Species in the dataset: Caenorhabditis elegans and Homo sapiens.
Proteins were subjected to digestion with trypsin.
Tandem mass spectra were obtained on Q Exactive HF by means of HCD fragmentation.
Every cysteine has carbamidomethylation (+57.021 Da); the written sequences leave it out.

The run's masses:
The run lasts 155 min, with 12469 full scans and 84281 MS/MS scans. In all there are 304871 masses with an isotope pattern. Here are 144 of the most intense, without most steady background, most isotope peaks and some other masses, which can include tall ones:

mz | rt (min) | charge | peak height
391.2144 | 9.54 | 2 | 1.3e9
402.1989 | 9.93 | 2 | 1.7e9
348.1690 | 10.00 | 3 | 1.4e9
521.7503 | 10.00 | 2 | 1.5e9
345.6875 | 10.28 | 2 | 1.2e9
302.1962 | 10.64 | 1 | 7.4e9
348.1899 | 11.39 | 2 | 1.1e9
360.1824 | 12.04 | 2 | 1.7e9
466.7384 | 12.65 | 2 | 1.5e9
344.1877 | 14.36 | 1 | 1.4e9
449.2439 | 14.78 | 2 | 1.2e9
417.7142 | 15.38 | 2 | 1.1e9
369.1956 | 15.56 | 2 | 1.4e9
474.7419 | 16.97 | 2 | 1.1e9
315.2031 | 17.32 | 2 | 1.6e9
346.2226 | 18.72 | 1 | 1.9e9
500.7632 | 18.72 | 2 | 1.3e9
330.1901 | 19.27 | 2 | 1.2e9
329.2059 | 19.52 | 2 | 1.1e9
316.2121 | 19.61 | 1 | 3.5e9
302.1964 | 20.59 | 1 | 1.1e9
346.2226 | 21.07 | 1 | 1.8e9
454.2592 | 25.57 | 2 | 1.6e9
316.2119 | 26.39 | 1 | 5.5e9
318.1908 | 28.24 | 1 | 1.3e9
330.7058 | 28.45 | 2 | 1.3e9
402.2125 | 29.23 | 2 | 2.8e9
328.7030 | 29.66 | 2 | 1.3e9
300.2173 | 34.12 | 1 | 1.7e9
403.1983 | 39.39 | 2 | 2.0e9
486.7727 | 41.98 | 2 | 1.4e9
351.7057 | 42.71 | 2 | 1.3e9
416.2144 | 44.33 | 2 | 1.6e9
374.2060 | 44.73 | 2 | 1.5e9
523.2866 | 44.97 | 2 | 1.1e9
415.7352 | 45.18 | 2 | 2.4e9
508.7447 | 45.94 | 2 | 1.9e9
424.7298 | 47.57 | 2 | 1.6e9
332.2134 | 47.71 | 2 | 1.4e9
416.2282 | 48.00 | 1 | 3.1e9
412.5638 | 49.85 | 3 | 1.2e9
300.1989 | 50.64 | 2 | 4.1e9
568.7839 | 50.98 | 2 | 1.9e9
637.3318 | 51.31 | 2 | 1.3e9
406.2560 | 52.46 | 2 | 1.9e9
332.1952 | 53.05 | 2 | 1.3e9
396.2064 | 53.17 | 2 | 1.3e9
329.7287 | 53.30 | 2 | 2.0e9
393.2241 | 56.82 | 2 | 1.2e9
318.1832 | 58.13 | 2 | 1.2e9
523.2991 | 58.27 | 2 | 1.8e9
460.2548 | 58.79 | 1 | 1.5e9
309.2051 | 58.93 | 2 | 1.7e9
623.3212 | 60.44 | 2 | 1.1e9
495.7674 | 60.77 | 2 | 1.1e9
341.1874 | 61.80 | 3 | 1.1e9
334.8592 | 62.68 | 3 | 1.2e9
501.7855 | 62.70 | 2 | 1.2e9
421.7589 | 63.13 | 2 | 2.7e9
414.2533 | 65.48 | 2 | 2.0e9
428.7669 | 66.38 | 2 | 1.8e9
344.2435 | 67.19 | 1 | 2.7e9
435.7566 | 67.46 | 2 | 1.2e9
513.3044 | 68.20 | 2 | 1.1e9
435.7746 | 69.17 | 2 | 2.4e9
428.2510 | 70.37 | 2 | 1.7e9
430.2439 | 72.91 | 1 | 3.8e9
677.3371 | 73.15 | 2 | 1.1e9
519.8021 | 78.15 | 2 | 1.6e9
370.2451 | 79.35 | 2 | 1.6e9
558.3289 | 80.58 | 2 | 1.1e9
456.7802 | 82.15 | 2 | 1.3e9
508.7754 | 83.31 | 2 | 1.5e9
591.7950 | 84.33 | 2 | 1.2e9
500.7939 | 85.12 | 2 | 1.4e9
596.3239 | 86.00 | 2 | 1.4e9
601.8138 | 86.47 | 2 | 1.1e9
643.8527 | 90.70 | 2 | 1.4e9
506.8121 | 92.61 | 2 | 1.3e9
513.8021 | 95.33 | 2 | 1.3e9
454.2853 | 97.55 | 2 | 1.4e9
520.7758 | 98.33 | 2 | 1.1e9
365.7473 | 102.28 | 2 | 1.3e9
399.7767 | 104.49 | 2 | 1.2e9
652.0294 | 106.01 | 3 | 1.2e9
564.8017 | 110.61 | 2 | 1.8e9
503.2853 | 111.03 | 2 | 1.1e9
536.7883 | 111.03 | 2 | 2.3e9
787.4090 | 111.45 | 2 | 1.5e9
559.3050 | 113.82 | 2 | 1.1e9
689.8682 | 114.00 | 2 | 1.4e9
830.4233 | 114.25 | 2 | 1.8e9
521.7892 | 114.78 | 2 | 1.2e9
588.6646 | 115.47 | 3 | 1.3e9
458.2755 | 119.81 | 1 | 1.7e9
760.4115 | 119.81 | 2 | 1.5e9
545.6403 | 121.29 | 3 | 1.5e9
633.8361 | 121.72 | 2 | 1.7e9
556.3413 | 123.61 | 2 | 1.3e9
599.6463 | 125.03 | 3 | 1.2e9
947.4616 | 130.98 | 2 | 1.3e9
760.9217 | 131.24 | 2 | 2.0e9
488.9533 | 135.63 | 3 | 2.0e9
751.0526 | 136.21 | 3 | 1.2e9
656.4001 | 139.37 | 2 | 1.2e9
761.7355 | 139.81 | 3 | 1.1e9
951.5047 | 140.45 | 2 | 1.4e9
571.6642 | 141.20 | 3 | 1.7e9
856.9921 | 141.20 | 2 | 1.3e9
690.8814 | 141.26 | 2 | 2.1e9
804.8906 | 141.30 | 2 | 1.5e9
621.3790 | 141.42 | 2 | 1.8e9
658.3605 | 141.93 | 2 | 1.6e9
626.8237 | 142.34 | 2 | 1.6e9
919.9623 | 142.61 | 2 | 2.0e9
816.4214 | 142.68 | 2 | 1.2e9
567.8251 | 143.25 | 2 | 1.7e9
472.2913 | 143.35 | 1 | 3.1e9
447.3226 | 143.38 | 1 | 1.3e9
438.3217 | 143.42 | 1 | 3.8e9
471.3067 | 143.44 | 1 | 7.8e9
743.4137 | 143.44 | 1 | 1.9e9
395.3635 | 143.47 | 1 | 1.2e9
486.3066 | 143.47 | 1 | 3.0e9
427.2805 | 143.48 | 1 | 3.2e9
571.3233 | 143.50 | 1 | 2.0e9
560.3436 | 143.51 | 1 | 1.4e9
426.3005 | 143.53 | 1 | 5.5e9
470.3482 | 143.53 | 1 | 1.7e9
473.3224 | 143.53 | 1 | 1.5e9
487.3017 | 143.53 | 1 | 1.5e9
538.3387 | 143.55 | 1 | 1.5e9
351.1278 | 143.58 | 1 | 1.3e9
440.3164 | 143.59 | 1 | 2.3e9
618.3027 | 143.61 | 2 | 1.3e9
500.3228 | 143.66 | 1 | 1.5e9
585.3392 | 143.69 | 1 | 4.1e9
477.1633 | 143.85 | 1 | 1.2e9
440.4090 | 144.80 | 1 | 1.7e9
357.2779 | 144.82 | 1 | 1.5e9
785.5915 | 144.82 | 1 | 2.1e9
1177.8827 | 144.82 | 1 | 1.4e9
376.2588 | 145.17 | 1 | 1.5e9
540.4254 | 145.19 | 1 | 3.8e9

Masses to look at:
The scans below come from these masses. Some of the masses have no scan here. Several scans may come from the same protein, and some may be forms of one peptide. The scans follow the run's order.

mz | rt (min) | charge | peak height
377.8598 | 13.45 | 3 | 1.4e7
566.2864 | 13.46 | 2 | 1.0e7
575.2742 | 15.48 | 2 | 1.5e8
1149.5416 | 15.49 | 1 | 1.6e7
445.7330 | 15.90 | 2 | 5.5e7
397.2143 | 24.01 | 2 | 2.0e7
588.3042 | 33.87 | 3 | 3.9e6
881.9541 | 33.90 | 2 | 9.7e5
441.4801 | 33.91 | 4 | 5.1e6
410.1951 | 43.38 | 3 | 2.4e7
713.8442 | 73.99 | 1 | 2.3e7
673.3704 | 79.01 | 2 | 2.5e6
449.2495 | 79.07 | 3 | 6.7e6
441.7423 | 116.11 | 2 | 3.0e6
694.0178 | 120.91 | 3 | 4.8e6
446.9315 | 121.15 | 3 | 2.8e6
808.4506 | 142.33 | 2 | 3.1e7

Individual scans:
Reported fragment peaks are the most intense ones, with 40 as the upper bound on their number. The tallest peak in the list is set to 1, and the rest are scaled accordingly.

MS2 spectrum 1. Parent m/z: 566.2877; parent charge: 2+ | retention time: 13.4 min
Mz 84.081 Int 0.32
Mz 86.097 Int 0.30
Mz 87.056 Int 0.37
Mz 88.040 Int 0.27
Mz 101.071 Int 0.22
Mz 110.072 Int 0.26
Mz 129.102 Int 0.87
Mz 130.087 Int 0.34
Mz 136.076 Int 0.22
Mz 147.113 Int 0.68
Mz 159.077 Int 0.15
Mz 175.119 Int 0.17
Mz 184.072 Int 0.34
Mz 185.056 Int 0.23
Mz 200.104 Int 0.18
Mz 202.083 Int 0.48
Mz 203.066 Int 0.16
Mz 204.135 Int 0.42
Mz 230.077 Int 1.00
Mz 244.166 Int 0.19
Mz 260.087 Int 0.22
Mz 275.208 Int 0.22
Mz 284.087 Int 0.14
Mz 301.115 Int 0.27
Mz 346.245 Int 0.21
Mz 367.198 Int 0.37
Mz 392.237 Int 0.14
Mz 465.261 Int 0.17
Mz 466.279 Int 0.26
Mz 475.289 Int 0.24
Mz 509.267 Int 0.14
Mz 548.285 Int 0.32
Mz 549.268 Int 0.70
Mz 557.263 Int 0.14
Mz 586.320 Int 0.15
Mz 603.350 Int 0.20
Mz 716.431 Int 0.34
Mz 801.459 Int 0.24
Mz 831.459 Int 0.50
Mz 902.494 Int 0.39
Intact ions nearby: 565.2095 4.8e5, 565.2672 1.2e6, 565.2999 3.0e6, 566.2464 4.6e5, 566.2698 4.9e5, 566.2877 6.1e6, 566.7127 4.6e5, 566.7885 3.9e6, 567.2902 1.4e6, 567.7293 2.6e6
Interpreted peaks: 84.081 = imm. K-NH3; 86.097 = imm. L/I; 87.056 = a1; 88.040 = imm. D; 101.071 = imm. Q; 129.102 = y1-H2O; 130.087 = y1-NH3; 147.113 = y1; 202.083 = a2; 230.077 = b2; 275.208 = y2; 284.087 = b3-NH3; 301.115 = b3; 346.245 = y3; 475.289 = y4; 509.267 = y9++; 586.320 = y5-NH3; 603.350 = y5; 716.431 = y6; 831.459 = y7; 902.494 = y8
Best hit: NDADLQEAKK
Reliability: 99%
Source protein: Dolichyl-diphosphooligosaccharide--protein glycosyltransferase subunit 1 (ribo-1, Q9GZH4)

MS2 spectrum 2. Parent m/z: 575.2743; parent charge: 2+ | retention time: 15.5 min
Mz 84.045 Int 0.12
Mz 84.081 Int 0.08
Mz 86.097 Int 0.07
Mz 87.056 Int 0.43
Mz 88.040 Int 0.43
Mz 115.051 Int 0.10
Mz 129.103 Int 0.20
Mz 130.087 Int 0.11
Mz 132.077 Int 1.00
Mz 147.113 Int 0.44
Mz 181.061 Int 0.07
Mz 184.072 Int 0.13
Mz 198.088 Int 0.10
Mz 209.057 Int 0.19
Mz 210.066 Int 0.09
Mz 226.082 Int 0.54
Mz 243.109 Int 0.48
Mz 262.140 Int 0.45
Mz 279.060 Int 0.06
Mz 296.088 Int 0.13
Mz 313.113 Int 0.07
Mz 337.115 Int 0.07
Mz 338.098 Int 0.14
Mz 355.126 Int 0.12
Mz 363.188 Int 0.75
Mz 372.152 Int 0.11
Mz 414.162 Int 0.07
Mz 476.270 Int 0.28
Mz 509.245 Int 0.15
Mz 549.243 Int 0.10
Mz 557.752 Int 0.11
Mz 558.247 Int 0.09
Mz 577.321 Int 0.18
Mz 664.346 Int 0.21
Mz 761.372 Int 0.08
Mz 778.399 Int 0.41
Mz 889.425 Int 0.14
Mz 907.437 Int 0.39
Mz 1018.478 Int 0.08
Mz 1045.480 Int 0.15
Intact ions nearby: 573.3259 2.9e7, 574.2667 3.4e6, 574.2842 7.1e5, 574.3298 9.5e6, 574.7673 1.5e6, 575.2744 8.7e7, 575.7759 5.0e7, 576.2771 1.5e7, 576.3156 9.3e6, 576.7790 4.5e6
Interpreted peaks: 84.045 = imm. E-H2O; 84.081 = imm. K-NH3; 86.097 = imm. L/I; 87.056 = a1; 88.040 = imm. D; 129.103 = y1-H2O; 130.087 = y1-NH3; 147.113 = y1; 226.082 = b2-NH3; 243.109 = b2; 262.140 = y2; 355.126 = b3-NH3; 363.188 = y3; 372.152 = b3; 476.270 = y4; 509.245 = y9-H2O++; 577.321 = y5; 664.346 = y6; 761.372 = y7-NH3; 778.399 = y7; 889.425 = y8-H2O; 907.437 = y8; 1018.478 = y9-NH3
Best hit: NQENSTLTDK
Reliability: 99%
Source protein: Dolichyl-diphosphooligosaccharide--protein glycosyltransferase subunit 1 (ribo-1, Q9GZH4)

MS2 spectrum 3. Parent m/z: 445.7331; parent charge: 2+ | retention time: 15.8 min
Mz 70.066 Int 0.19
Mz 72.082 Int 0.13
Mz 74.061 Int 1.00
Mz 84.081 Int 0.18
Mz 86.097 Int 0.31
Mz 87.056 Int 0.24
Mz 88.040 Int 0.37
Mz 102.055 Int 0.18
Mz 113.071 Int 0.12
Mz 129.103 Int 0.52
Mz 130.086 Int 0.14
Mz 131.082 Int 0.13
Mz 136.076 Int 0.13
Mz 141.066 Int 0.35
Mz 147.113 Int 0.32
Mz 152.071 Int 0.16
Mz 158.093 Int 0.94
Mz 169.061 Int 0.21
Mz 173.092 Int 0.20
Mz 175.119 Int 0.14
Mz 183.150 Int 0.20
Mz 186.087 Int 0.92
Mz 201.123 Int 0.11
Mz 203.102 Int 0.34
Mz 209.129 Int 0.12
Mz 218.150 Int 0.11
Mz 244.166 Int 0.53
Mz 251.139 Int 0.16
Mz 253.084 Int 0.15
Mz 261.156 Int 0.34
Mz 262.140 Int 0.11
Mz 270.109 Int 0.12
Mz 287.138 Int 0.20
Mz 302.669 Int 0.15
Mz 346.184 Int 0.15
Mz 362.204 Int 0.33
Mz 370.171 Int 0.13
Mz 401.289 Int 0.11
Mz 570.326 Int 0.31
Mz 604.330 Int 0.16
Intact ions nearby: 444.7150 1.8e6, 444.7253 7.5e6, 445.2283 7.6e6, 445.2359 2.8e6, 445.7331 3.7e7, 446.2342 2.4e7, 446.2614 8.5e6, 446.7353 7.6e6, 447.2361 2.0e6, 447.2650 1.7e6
Interpreted peaks: none made
Best hit: no reliable match

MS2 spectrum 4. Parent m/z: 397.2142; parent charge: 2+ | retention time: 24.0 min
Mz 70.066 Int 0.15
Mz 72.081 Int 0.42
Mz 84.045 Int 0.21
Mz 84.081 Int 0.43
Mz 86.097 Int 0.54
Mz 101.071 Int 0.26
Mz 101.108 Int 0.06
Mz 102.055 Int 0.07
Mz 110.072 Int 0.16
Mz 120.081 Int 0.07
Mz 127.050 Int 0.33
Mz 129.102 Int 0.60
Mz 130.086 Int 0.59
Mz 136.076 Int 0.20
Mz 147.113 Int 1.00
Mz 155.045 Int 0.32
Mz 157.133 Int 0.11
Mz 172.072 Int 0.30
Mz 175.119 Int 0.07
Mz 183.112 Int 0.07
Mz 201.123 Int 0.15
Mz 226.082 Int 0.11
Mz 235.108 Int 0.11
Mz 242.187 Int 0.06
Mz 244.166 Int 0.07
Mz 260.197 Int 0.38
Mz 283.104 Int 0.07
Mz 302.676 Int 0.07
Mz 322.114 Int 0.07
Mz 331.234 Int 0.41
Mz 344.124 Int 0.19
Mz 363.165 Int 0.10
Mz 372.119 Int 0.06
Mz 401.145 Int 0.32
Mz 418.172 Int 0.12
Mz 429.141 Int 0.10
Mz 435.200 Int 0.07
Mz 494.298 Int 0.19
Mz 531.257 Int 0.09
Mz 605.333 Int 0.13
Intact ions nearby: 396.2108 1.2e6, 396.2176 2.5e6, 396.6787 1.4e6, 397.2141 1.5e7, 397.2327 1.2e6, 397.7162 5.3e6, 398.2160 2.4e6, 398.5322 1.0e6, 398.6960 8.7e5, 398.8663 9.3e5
Interpreted peaks: 84.045 = imm. Q-NH3; 84.081 = imm. K-NH3; 86.097 = imm. L/I; 101.071 = imm. Q; 101.108 = imm. K; 129.102 = y1-H2O; 130.086 = y1-NH3; 136.076 = imm. Y; 147.113 = y1; 155.045 = b2-NH3; 172.072 = b2; 235.108 = internal YA; 242.187 = y2-H2O; 260.197 = y2; 283.104 = b3-NH3; 331.234 = y3; 363.165 = internal QYA; 494.298 = y4; 605.333 = y5-NH3
Best hit: GNQYALK
Reliability: 95%
Source protein: Dolichyl-diphosphooligosaccharide--protein glycosyltransferase subunit 1 (ribo-1, Q9GZH4)

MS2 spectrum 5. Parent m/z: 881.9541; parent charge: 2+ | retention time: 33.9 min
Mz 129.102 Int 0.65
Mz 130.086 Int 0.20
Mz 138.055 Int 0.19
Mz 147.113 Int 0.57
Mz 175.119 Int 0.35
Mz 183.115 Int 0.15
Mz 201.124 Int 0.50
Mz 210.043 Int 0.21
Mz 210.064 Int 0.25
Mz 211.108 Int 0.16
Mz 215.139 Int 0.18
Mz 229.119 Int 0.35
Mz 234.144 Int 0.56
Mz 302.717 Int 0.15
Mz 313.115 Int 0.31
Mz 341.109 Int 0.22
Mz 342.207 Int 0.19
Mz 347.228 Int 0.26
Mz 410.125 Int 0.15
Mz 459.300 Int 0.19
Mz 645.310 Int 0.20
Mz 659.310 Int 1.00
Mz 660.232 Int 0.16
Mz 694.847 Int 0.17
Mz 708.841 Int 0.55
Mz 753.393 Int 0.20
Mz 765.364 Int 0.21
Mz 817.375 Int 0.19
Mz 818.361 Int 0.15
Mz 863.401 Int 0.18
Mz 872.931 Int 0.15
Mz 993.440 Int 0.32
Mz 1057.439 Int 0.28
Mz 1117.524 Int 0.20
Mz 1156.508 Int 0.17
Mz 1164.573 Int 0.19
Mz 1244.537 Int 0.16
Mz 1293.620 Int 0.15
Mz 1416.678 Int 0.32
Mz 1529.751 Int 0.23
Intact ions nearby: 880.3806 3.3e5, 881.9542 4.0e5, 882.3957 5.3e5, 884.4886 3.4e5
Interpreted peaks: 129.102 = y1-H2O; 130.086 = y1-NH3; 147.113 = y1; 183.115 = internal IS-H2O; 201.124 = internal IS; 211.108 = internal EV-H2O; 229.119 = internal EV; 234.144 = y2; 347.228 = y3; 659.310 = b11++; 694.847 = y12-H2O++; 708.841 = b12++; 753.393 = y13++; 872.931 = p-H2O++; 1117.524 = b9; 1164.573 = y10; 1293.620 = y11; 1416.678 = b12; 1529.751 = b13
Best hit: KEVLEHEHDAEVISK
Reliability: 99%
Source protein: Probable mitochondrial pyruvate carrier 1 (mpc-1, Q21828)

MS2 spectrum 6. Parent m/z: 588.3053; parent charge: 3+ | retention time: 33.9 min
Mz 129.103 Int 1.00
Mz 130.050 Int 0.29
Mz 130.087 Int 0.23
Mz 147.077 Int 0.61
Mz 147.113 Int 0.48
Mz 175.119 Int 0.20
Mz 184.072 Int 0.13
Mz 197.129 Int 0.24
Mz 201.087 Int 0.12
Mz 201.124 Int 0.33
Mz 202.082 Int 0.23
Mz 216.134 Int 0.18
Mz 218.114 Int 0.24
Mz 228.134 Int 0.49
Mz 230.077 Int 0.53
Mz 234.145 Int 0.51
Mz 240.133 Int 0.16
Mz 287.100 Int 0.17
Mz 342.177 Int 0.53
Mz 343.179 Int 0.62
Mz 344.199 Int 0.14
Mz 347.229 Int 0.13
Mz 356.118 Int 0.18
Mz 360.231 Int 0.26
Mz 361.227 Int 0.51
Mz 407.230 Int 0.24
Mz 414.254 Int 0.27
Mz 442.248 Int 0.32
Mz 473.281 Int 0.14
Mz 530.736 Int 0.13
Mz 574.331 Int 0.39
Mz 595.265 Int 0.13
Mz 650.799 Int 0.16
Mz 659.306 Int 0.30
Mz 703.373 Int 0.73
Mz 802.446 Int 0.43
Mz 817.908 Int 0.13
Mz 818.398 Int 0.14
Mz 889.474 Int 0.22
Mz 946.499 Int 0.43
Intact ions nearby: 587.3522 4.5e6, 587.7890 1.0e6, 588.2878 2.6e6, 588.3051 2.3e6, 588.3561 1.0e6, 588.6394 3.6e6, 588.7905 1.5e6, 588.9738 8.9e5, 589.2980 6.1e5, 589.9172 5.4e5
The same neutral mass as scan 5, at another charge and at about the same time. Recurring here: that scan's b11++, y1, y2 and y3.
Interpreted peaks: 129.103 = y1-H2O; 130.087 = y1-NH3; 147.113 = y1; 216.134 = y2-H2O; 234.145 = y2; 240.133 = b2-H2O; 347.229 = y3; 650.799 = b11-NH3++; 659.306 = b11++; 817.908 = y14++
Best hit: KEVLEHEHDAEVISK
Reliability: 90%
Source protein: Probable mitochondrial pyruvate carrier 1 (mpc-1, Q21828)
Probable second peptide in the scan: NDGSVETINAR, charge 2, m/z 588.29; its peaks: 175.119 = y1; 230.077 = b2; 287.100 = b3; 473.281 = y4; 574.331 = y5; 703.373 = y6; 802.446 = y7; 889.474 = y8; 946.499 = y9

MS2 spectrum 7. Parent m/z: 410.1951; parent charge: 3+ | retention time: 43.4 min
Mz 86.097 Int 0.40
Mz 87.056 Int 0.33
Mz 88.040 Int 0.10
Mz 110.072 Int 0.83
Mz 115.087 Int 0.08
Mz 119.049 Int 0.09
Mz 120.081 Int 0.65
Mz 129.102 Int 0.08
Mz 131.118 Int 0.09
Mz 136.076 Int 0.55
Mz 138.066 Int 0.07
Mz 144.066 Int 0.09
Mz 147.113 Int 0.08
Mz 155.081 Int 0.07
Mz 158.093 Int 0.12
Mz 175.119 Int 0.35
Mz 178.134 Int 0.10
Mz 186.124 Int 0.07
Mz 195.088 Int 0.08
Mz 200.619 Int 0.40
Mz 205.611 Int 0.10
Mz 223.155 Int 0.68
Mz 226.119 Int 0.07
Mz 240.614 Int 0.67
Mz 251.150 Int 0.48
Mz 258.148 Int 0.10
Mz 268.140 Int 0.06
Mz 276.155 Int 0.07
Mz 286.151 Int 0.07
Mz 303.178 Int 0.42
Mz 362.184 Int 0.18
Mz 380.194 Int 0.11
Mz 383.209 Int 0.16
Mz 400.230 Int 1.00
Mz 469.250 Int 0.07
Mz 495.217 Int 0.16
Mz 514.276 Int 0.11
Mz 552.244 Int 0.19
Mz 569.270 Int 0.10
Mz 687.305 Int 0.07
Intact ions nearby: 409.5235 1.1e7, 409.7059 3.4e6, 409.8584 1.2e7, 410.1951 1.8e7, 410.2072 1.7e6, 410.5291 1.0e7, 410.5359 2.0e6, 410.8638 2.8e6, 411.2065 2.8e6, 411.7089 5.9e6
Interpreted peaks: none made
Best hit: unidentified

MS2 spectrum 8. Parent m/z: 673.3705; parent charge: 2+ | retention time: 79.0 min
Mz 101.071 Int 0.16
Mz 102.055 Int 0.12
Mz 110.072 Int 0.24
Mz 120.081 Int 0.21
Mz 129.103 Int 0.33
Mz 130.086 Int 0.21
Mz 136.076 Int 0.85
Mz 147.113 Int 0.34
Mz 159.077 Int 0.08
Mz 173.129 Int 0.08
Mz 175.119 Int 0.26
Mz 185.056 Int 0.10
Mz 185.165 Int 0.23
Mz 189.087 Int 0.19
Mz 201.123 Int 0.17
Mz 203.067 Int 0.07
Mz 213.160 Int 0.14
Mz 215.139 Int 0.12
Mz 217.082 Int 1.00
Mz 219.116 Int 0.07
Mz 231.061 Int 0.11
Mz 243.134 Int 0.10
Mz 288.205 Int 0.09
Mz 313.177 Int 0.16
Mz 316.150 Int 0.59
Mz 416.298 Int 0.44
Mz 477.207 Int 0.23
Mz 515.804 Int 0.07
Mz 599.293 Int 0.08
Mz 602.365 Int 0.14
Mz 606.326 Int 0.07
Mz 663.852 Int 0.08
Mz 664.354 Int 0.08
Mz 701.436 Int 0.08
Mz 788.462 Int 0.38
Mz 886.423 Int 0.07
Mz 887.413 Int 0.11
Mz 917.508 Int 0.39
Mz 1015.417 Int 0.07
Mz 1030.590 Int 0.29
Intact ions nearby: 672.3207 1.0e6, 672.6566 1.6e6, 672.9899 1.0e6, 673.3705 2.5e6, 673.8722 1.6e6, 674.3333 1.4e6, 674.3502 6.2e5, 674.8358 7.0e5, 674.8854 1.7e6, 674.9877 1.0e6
Interpreted peaks: 102.055 = imm. E; 129.103 = y1-H2O; 130.086 = y1-NH3; 147.113 = y1; 185.165 = internal VL-CO; 189.087 = a2; 213.160 = internal VL; 215.139 = internal LE-CO; 217.082 = b2; 243.134 = internal LE; 316.150 = b3; 416.298 = y3; 515.804 = y9++; 602.365 = y5; 701.436 = y6; 788.462 = y7; 917.508 = y8; 1030.590 = y9
Best hit: SEVLESVADIRK
Reliability: 99%
Source protein: DUF19 domain-containing protein (CELE_Y57G11B.5, O18224)

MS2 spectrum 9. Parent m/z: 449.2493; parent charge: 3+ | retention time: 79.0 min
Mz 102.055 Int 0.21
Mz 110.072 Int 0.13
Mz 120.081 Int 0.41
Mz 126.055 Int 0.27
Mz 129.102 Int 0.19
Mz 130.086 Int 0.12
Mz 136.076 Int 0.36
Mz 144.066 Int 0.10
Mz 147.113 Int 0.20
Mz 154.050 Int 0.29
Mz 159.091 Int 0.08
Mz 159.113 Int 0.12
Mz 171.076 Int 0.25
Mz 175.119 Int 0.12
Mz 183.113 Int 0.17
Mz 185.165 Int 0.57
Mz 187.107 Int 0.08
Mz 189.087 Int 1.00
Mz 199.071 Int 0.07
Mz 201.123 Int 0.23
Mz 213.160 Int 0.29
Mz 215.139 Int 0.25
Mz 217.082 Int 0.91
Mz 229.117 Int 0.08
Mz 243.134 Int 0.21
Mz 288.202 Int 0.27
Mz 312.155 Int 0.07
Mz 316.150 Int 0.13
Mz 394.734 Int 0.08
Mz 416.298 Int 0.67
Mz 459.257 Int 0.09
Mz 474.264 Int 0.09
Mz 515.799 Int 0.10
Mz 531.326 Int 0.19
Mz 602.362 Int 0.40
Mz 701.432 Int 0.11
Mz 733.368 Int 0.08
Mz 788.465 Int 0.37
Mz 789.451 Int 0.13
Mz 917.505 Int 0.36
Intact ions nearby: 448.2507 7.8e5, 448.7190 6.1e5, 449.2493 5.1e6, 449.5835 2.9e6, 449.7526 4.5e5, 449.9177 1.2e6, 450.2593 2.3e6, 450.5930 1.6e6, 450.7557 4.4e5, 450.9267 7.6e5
Same neutral mass as scan 8, at another charge and at about the same time. The peaks in common include that scan's b3, y1, y3, y5, y6, y7, y8 and y9++.
Interpreted peaks: 102.055 = imm. E; 129.102 = y1-H2O; 130.086 = y1-NH3; 147.113 = y1; 159.113 = internal SV-CO; 185.165 = internal VL-CO; 187.107 = internal SV; 189.087 = a2; 199.071 = b2-H2O; 201.123 = internal EV-CO; 213.160 = internal VL; 215.139 = internal LE-CO; 217.082 = b2; 229.117 = internal EV; 243.134 = internal LE; 316.150 = b3; 394.734 = y7++; 416.298 = y3; 459.257 = y8++; 515.799 = y9++; 531.326 = y4; 602.362 = y5; 701.432 = y6; 788.465 = y7; 917.505 = y8
Best hit: SEVLESVADIRK
Reliability: 99%
Source protein: DUF19 domain-containing protein (CELE_Y57G11B.5, O18224)

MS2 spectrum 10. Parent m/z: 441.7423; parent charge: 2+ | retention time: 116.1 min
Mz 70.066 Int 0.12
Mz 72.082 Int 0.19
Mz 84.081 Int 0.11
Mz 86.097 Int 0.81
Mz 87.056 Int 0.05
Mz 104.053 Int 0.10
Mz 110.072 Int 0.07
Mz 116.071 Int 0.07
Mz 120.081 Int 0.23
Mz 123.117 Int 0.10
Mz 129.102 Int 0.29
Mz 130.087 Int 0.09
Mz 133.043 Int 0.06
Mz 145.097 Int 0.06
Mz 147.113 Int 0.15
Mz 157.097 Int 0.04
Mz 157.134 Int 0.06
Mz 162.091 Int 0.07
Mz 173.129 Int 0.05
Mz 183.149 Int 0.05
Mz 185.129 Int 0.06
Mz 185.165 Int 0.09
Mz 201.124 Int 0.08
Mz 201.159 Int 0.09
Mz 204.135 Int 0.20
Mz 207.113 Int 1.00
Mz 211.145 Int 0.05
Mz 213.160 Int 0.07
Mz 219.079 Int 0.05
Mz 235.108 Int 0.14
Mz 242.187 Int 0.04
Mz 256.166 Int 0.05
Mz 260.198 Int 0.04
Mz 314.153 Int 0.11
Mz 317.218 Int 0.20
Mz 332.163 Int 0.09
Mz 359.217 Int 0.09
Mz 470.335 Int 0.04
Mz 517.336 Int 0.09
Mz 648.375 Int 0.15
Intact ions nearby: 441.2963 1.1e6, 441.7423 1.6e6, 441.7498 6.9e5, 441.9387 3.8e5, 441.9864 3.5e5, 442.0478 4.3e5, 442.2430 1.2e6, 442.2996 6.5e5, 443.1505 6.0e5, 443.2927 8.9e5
Interpreted peaks: 84.081 = imm. K-NH3; 86.097 = imm. L/I; 104.053 = imm. M; 120.081 = imm. F; 129.102 = y1-H2O; 130.087 = y1-NH3; 147.113 = y1; 173.129 = internal SI-CO; 201.124 = internal SI; 204.135 = y2; 207.113 = a2; 219.079 = internal MS; 235.108 = b2; 314.153 = internal MSI-H2O; 317.218 = y3; 332.163 = internal MSI; 517.336 = y5; 648.375 = y6
Best hit: SFMSILGK
Reliability: 99%
Source protein: Sulfhydryl oxidase (CELE_F56C11.3, O44975)

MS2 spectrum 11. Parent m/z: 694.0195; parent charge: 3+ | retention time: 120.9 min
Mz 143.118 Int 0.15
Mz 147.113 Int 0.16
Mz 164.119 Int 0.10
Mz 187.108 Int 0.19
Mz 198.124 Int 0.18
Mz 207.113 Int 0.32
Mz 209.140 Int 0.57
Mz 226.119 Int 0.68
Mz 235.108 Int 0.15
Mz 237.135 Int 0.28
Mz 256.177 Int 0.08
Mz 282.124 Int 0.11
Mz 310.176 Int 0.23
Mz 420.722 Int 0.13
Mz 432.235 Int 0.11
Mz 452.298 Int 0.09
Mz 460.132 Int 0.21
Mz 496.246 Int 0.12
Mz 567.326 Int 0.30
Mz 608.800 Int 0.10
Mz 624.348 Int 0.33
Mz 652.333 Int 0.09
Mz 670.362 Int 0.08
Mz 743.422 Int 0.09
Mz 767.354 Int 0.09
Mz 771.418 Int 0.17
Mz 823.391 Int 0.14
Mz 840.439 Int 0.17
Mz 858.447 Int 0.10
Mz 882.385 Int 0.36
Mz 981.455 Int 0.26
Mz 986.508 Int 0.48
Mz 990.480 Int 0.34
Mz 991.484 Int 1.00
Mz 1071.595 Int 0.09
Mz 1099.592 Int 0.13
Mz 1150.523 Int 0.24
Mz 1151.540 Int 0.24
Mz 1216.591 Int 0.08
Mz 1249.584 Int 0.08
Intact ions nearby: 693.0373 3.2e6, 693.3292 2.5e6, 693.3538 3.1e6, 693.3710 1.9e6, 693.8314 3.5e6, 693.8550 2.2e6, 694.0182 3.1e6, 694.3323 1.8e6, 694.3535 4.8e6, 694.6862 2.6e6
Interpreted peaks: 147.113 = y1; 256.177 = b2; 310.176 = y2; 420.722 = b8-H2O++; 452.298 = b4; 460.132 = internal DDND; 567.326 = b5; 624.348 = b6; 652.333 = y5; 743.422 = a7; 767.354 = y6; 771.418 = b7; 840.439 = b8-H2O; 858.447 = b8; 882.385 = y7; 981.455 = y8; 986.508 = b10; 1071.595 = a11; 1099.592 = b11
Best hit: RVPVDGFSAGLVDDNDIYK
Reliability: 99%
Source protein: Probable ubiquitin-conjugating enzyme E2 7 (ubc-7, P34477)

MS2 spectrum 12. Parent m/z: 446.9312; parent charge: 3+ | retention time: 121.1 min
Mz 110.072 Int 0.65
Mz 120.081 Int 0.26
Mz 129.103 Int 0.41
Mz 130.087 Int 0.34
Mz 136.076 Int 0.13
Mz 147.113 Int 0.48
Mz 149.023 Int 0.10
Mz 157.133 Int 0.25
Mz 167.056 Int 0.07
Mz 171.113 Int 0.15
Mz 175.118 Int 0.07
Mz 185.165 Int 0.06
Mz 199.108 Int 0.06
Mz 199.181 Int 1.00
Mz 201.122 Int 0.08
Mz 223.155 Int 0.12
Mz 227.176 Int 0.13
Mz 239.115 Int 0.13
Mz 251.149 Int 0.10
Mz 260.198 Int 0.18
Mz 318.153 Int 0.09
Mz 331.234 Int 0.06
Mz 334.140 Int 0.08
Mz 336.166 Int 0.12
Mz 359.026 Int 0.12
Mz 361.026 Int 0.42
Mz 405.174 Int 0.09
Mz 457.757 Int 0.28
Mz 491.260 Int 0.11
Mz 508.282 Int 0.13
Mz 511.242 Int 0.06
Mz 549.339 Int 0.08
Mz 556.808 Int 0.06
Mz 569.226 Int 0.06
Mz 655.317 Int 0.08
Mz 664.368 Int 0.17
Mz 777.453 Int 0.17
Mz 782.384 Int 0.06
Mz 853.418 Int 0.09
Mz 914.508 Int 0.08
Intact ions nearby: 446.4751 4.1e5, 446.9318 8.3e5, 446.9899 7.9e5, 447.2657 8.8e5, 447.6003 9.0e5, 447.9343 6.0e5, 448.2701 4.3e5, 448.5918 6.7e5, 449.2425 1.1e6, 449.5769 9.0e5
Interpreted peaks: 110.072 = imm. H; 120.081 = imm. F; 129.103 = y1-H2O; 130.087 = y1-NH3; 147.113 = y1; 171.113 = internal PT-CO; 199.108 = internal PT; 199.181 = a2; 223.155 = internal HI-CO; 227.176 = b2; 239.115 = internal TH; 251.149 = internal HI; 260.198 = y2; 318.153 = internal PTH-H2O; 331.234 = y3; 334.140 = internal DFA; 336.166 = internal PTH; 405.174 = internal DFAA; 457.757 = y8++; 508.282 = y9++; 549.339 = y5; 556.808 = y10++; 664.368 = y6; 777.453 = y7; 914.508 = y8
Best hit: IIPTHIDFAALK
Reliability: 99%
Source protein: MBL fold metallo-hydrolase (C02F5.14, Q4PJ10)

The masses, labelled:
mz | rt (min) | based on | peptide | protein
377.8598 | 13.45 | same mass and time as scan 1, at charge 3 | NDADLQEAKK | ribo-1
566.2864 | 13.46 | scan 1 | NDADLQEAKK | ribo-1
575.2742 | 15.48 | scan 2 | NQENSTLTDK | ribo-1
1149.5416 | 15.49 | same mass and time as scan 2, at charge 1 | NQENSTLTDK | ribo-1
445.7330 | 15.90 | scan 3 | unlabelled | -
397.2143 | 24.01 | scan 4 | GNQYALK | ribo-1
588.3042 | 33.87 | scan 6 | KEVLEHEHDAEVISK | mpc-1
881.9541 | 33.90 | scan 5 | KEVLEHEHDAEVISK | mpc-1
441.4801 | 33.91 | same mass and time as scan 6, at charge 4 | KEVLEHEHDAEVISK | mpc-1
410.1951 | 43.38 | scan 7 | unlabelled | -
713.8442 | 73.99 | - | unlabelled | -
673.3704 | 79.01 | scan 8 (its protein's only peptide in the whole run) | SEVLESVADIRK | DUF19 domain-containing protein (O18224) (rests on one peptide)
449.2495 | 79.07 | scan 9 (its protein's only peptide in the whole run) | SEVLESVADIRK | DUF19 domain-containing protein (O18224) (rests on one peptide)
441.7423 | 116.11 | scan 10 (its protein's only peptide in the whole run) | SFMSILGK | Sulfhydryl oxidase (O44975) (rests on one peptide)
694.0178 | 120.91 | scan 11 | RVPVDGFSAGLVDDNDIYK | ubc-7
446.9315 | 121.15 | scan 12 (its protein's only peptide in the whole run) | IIPTHIDFAALK | C02F5.14 (rests on one peptide)
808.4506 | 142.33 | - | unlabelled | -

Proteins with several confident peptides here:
- Scans 1, 2 and 4: 3 peptides of Dolichyl-diphosphooligosaccharide--protein glycosyltransferase subunit 1 (ribo-1, Q9GZH4). These scans cover residues 329-335, 491-500 and 507-516 of its 586 residues.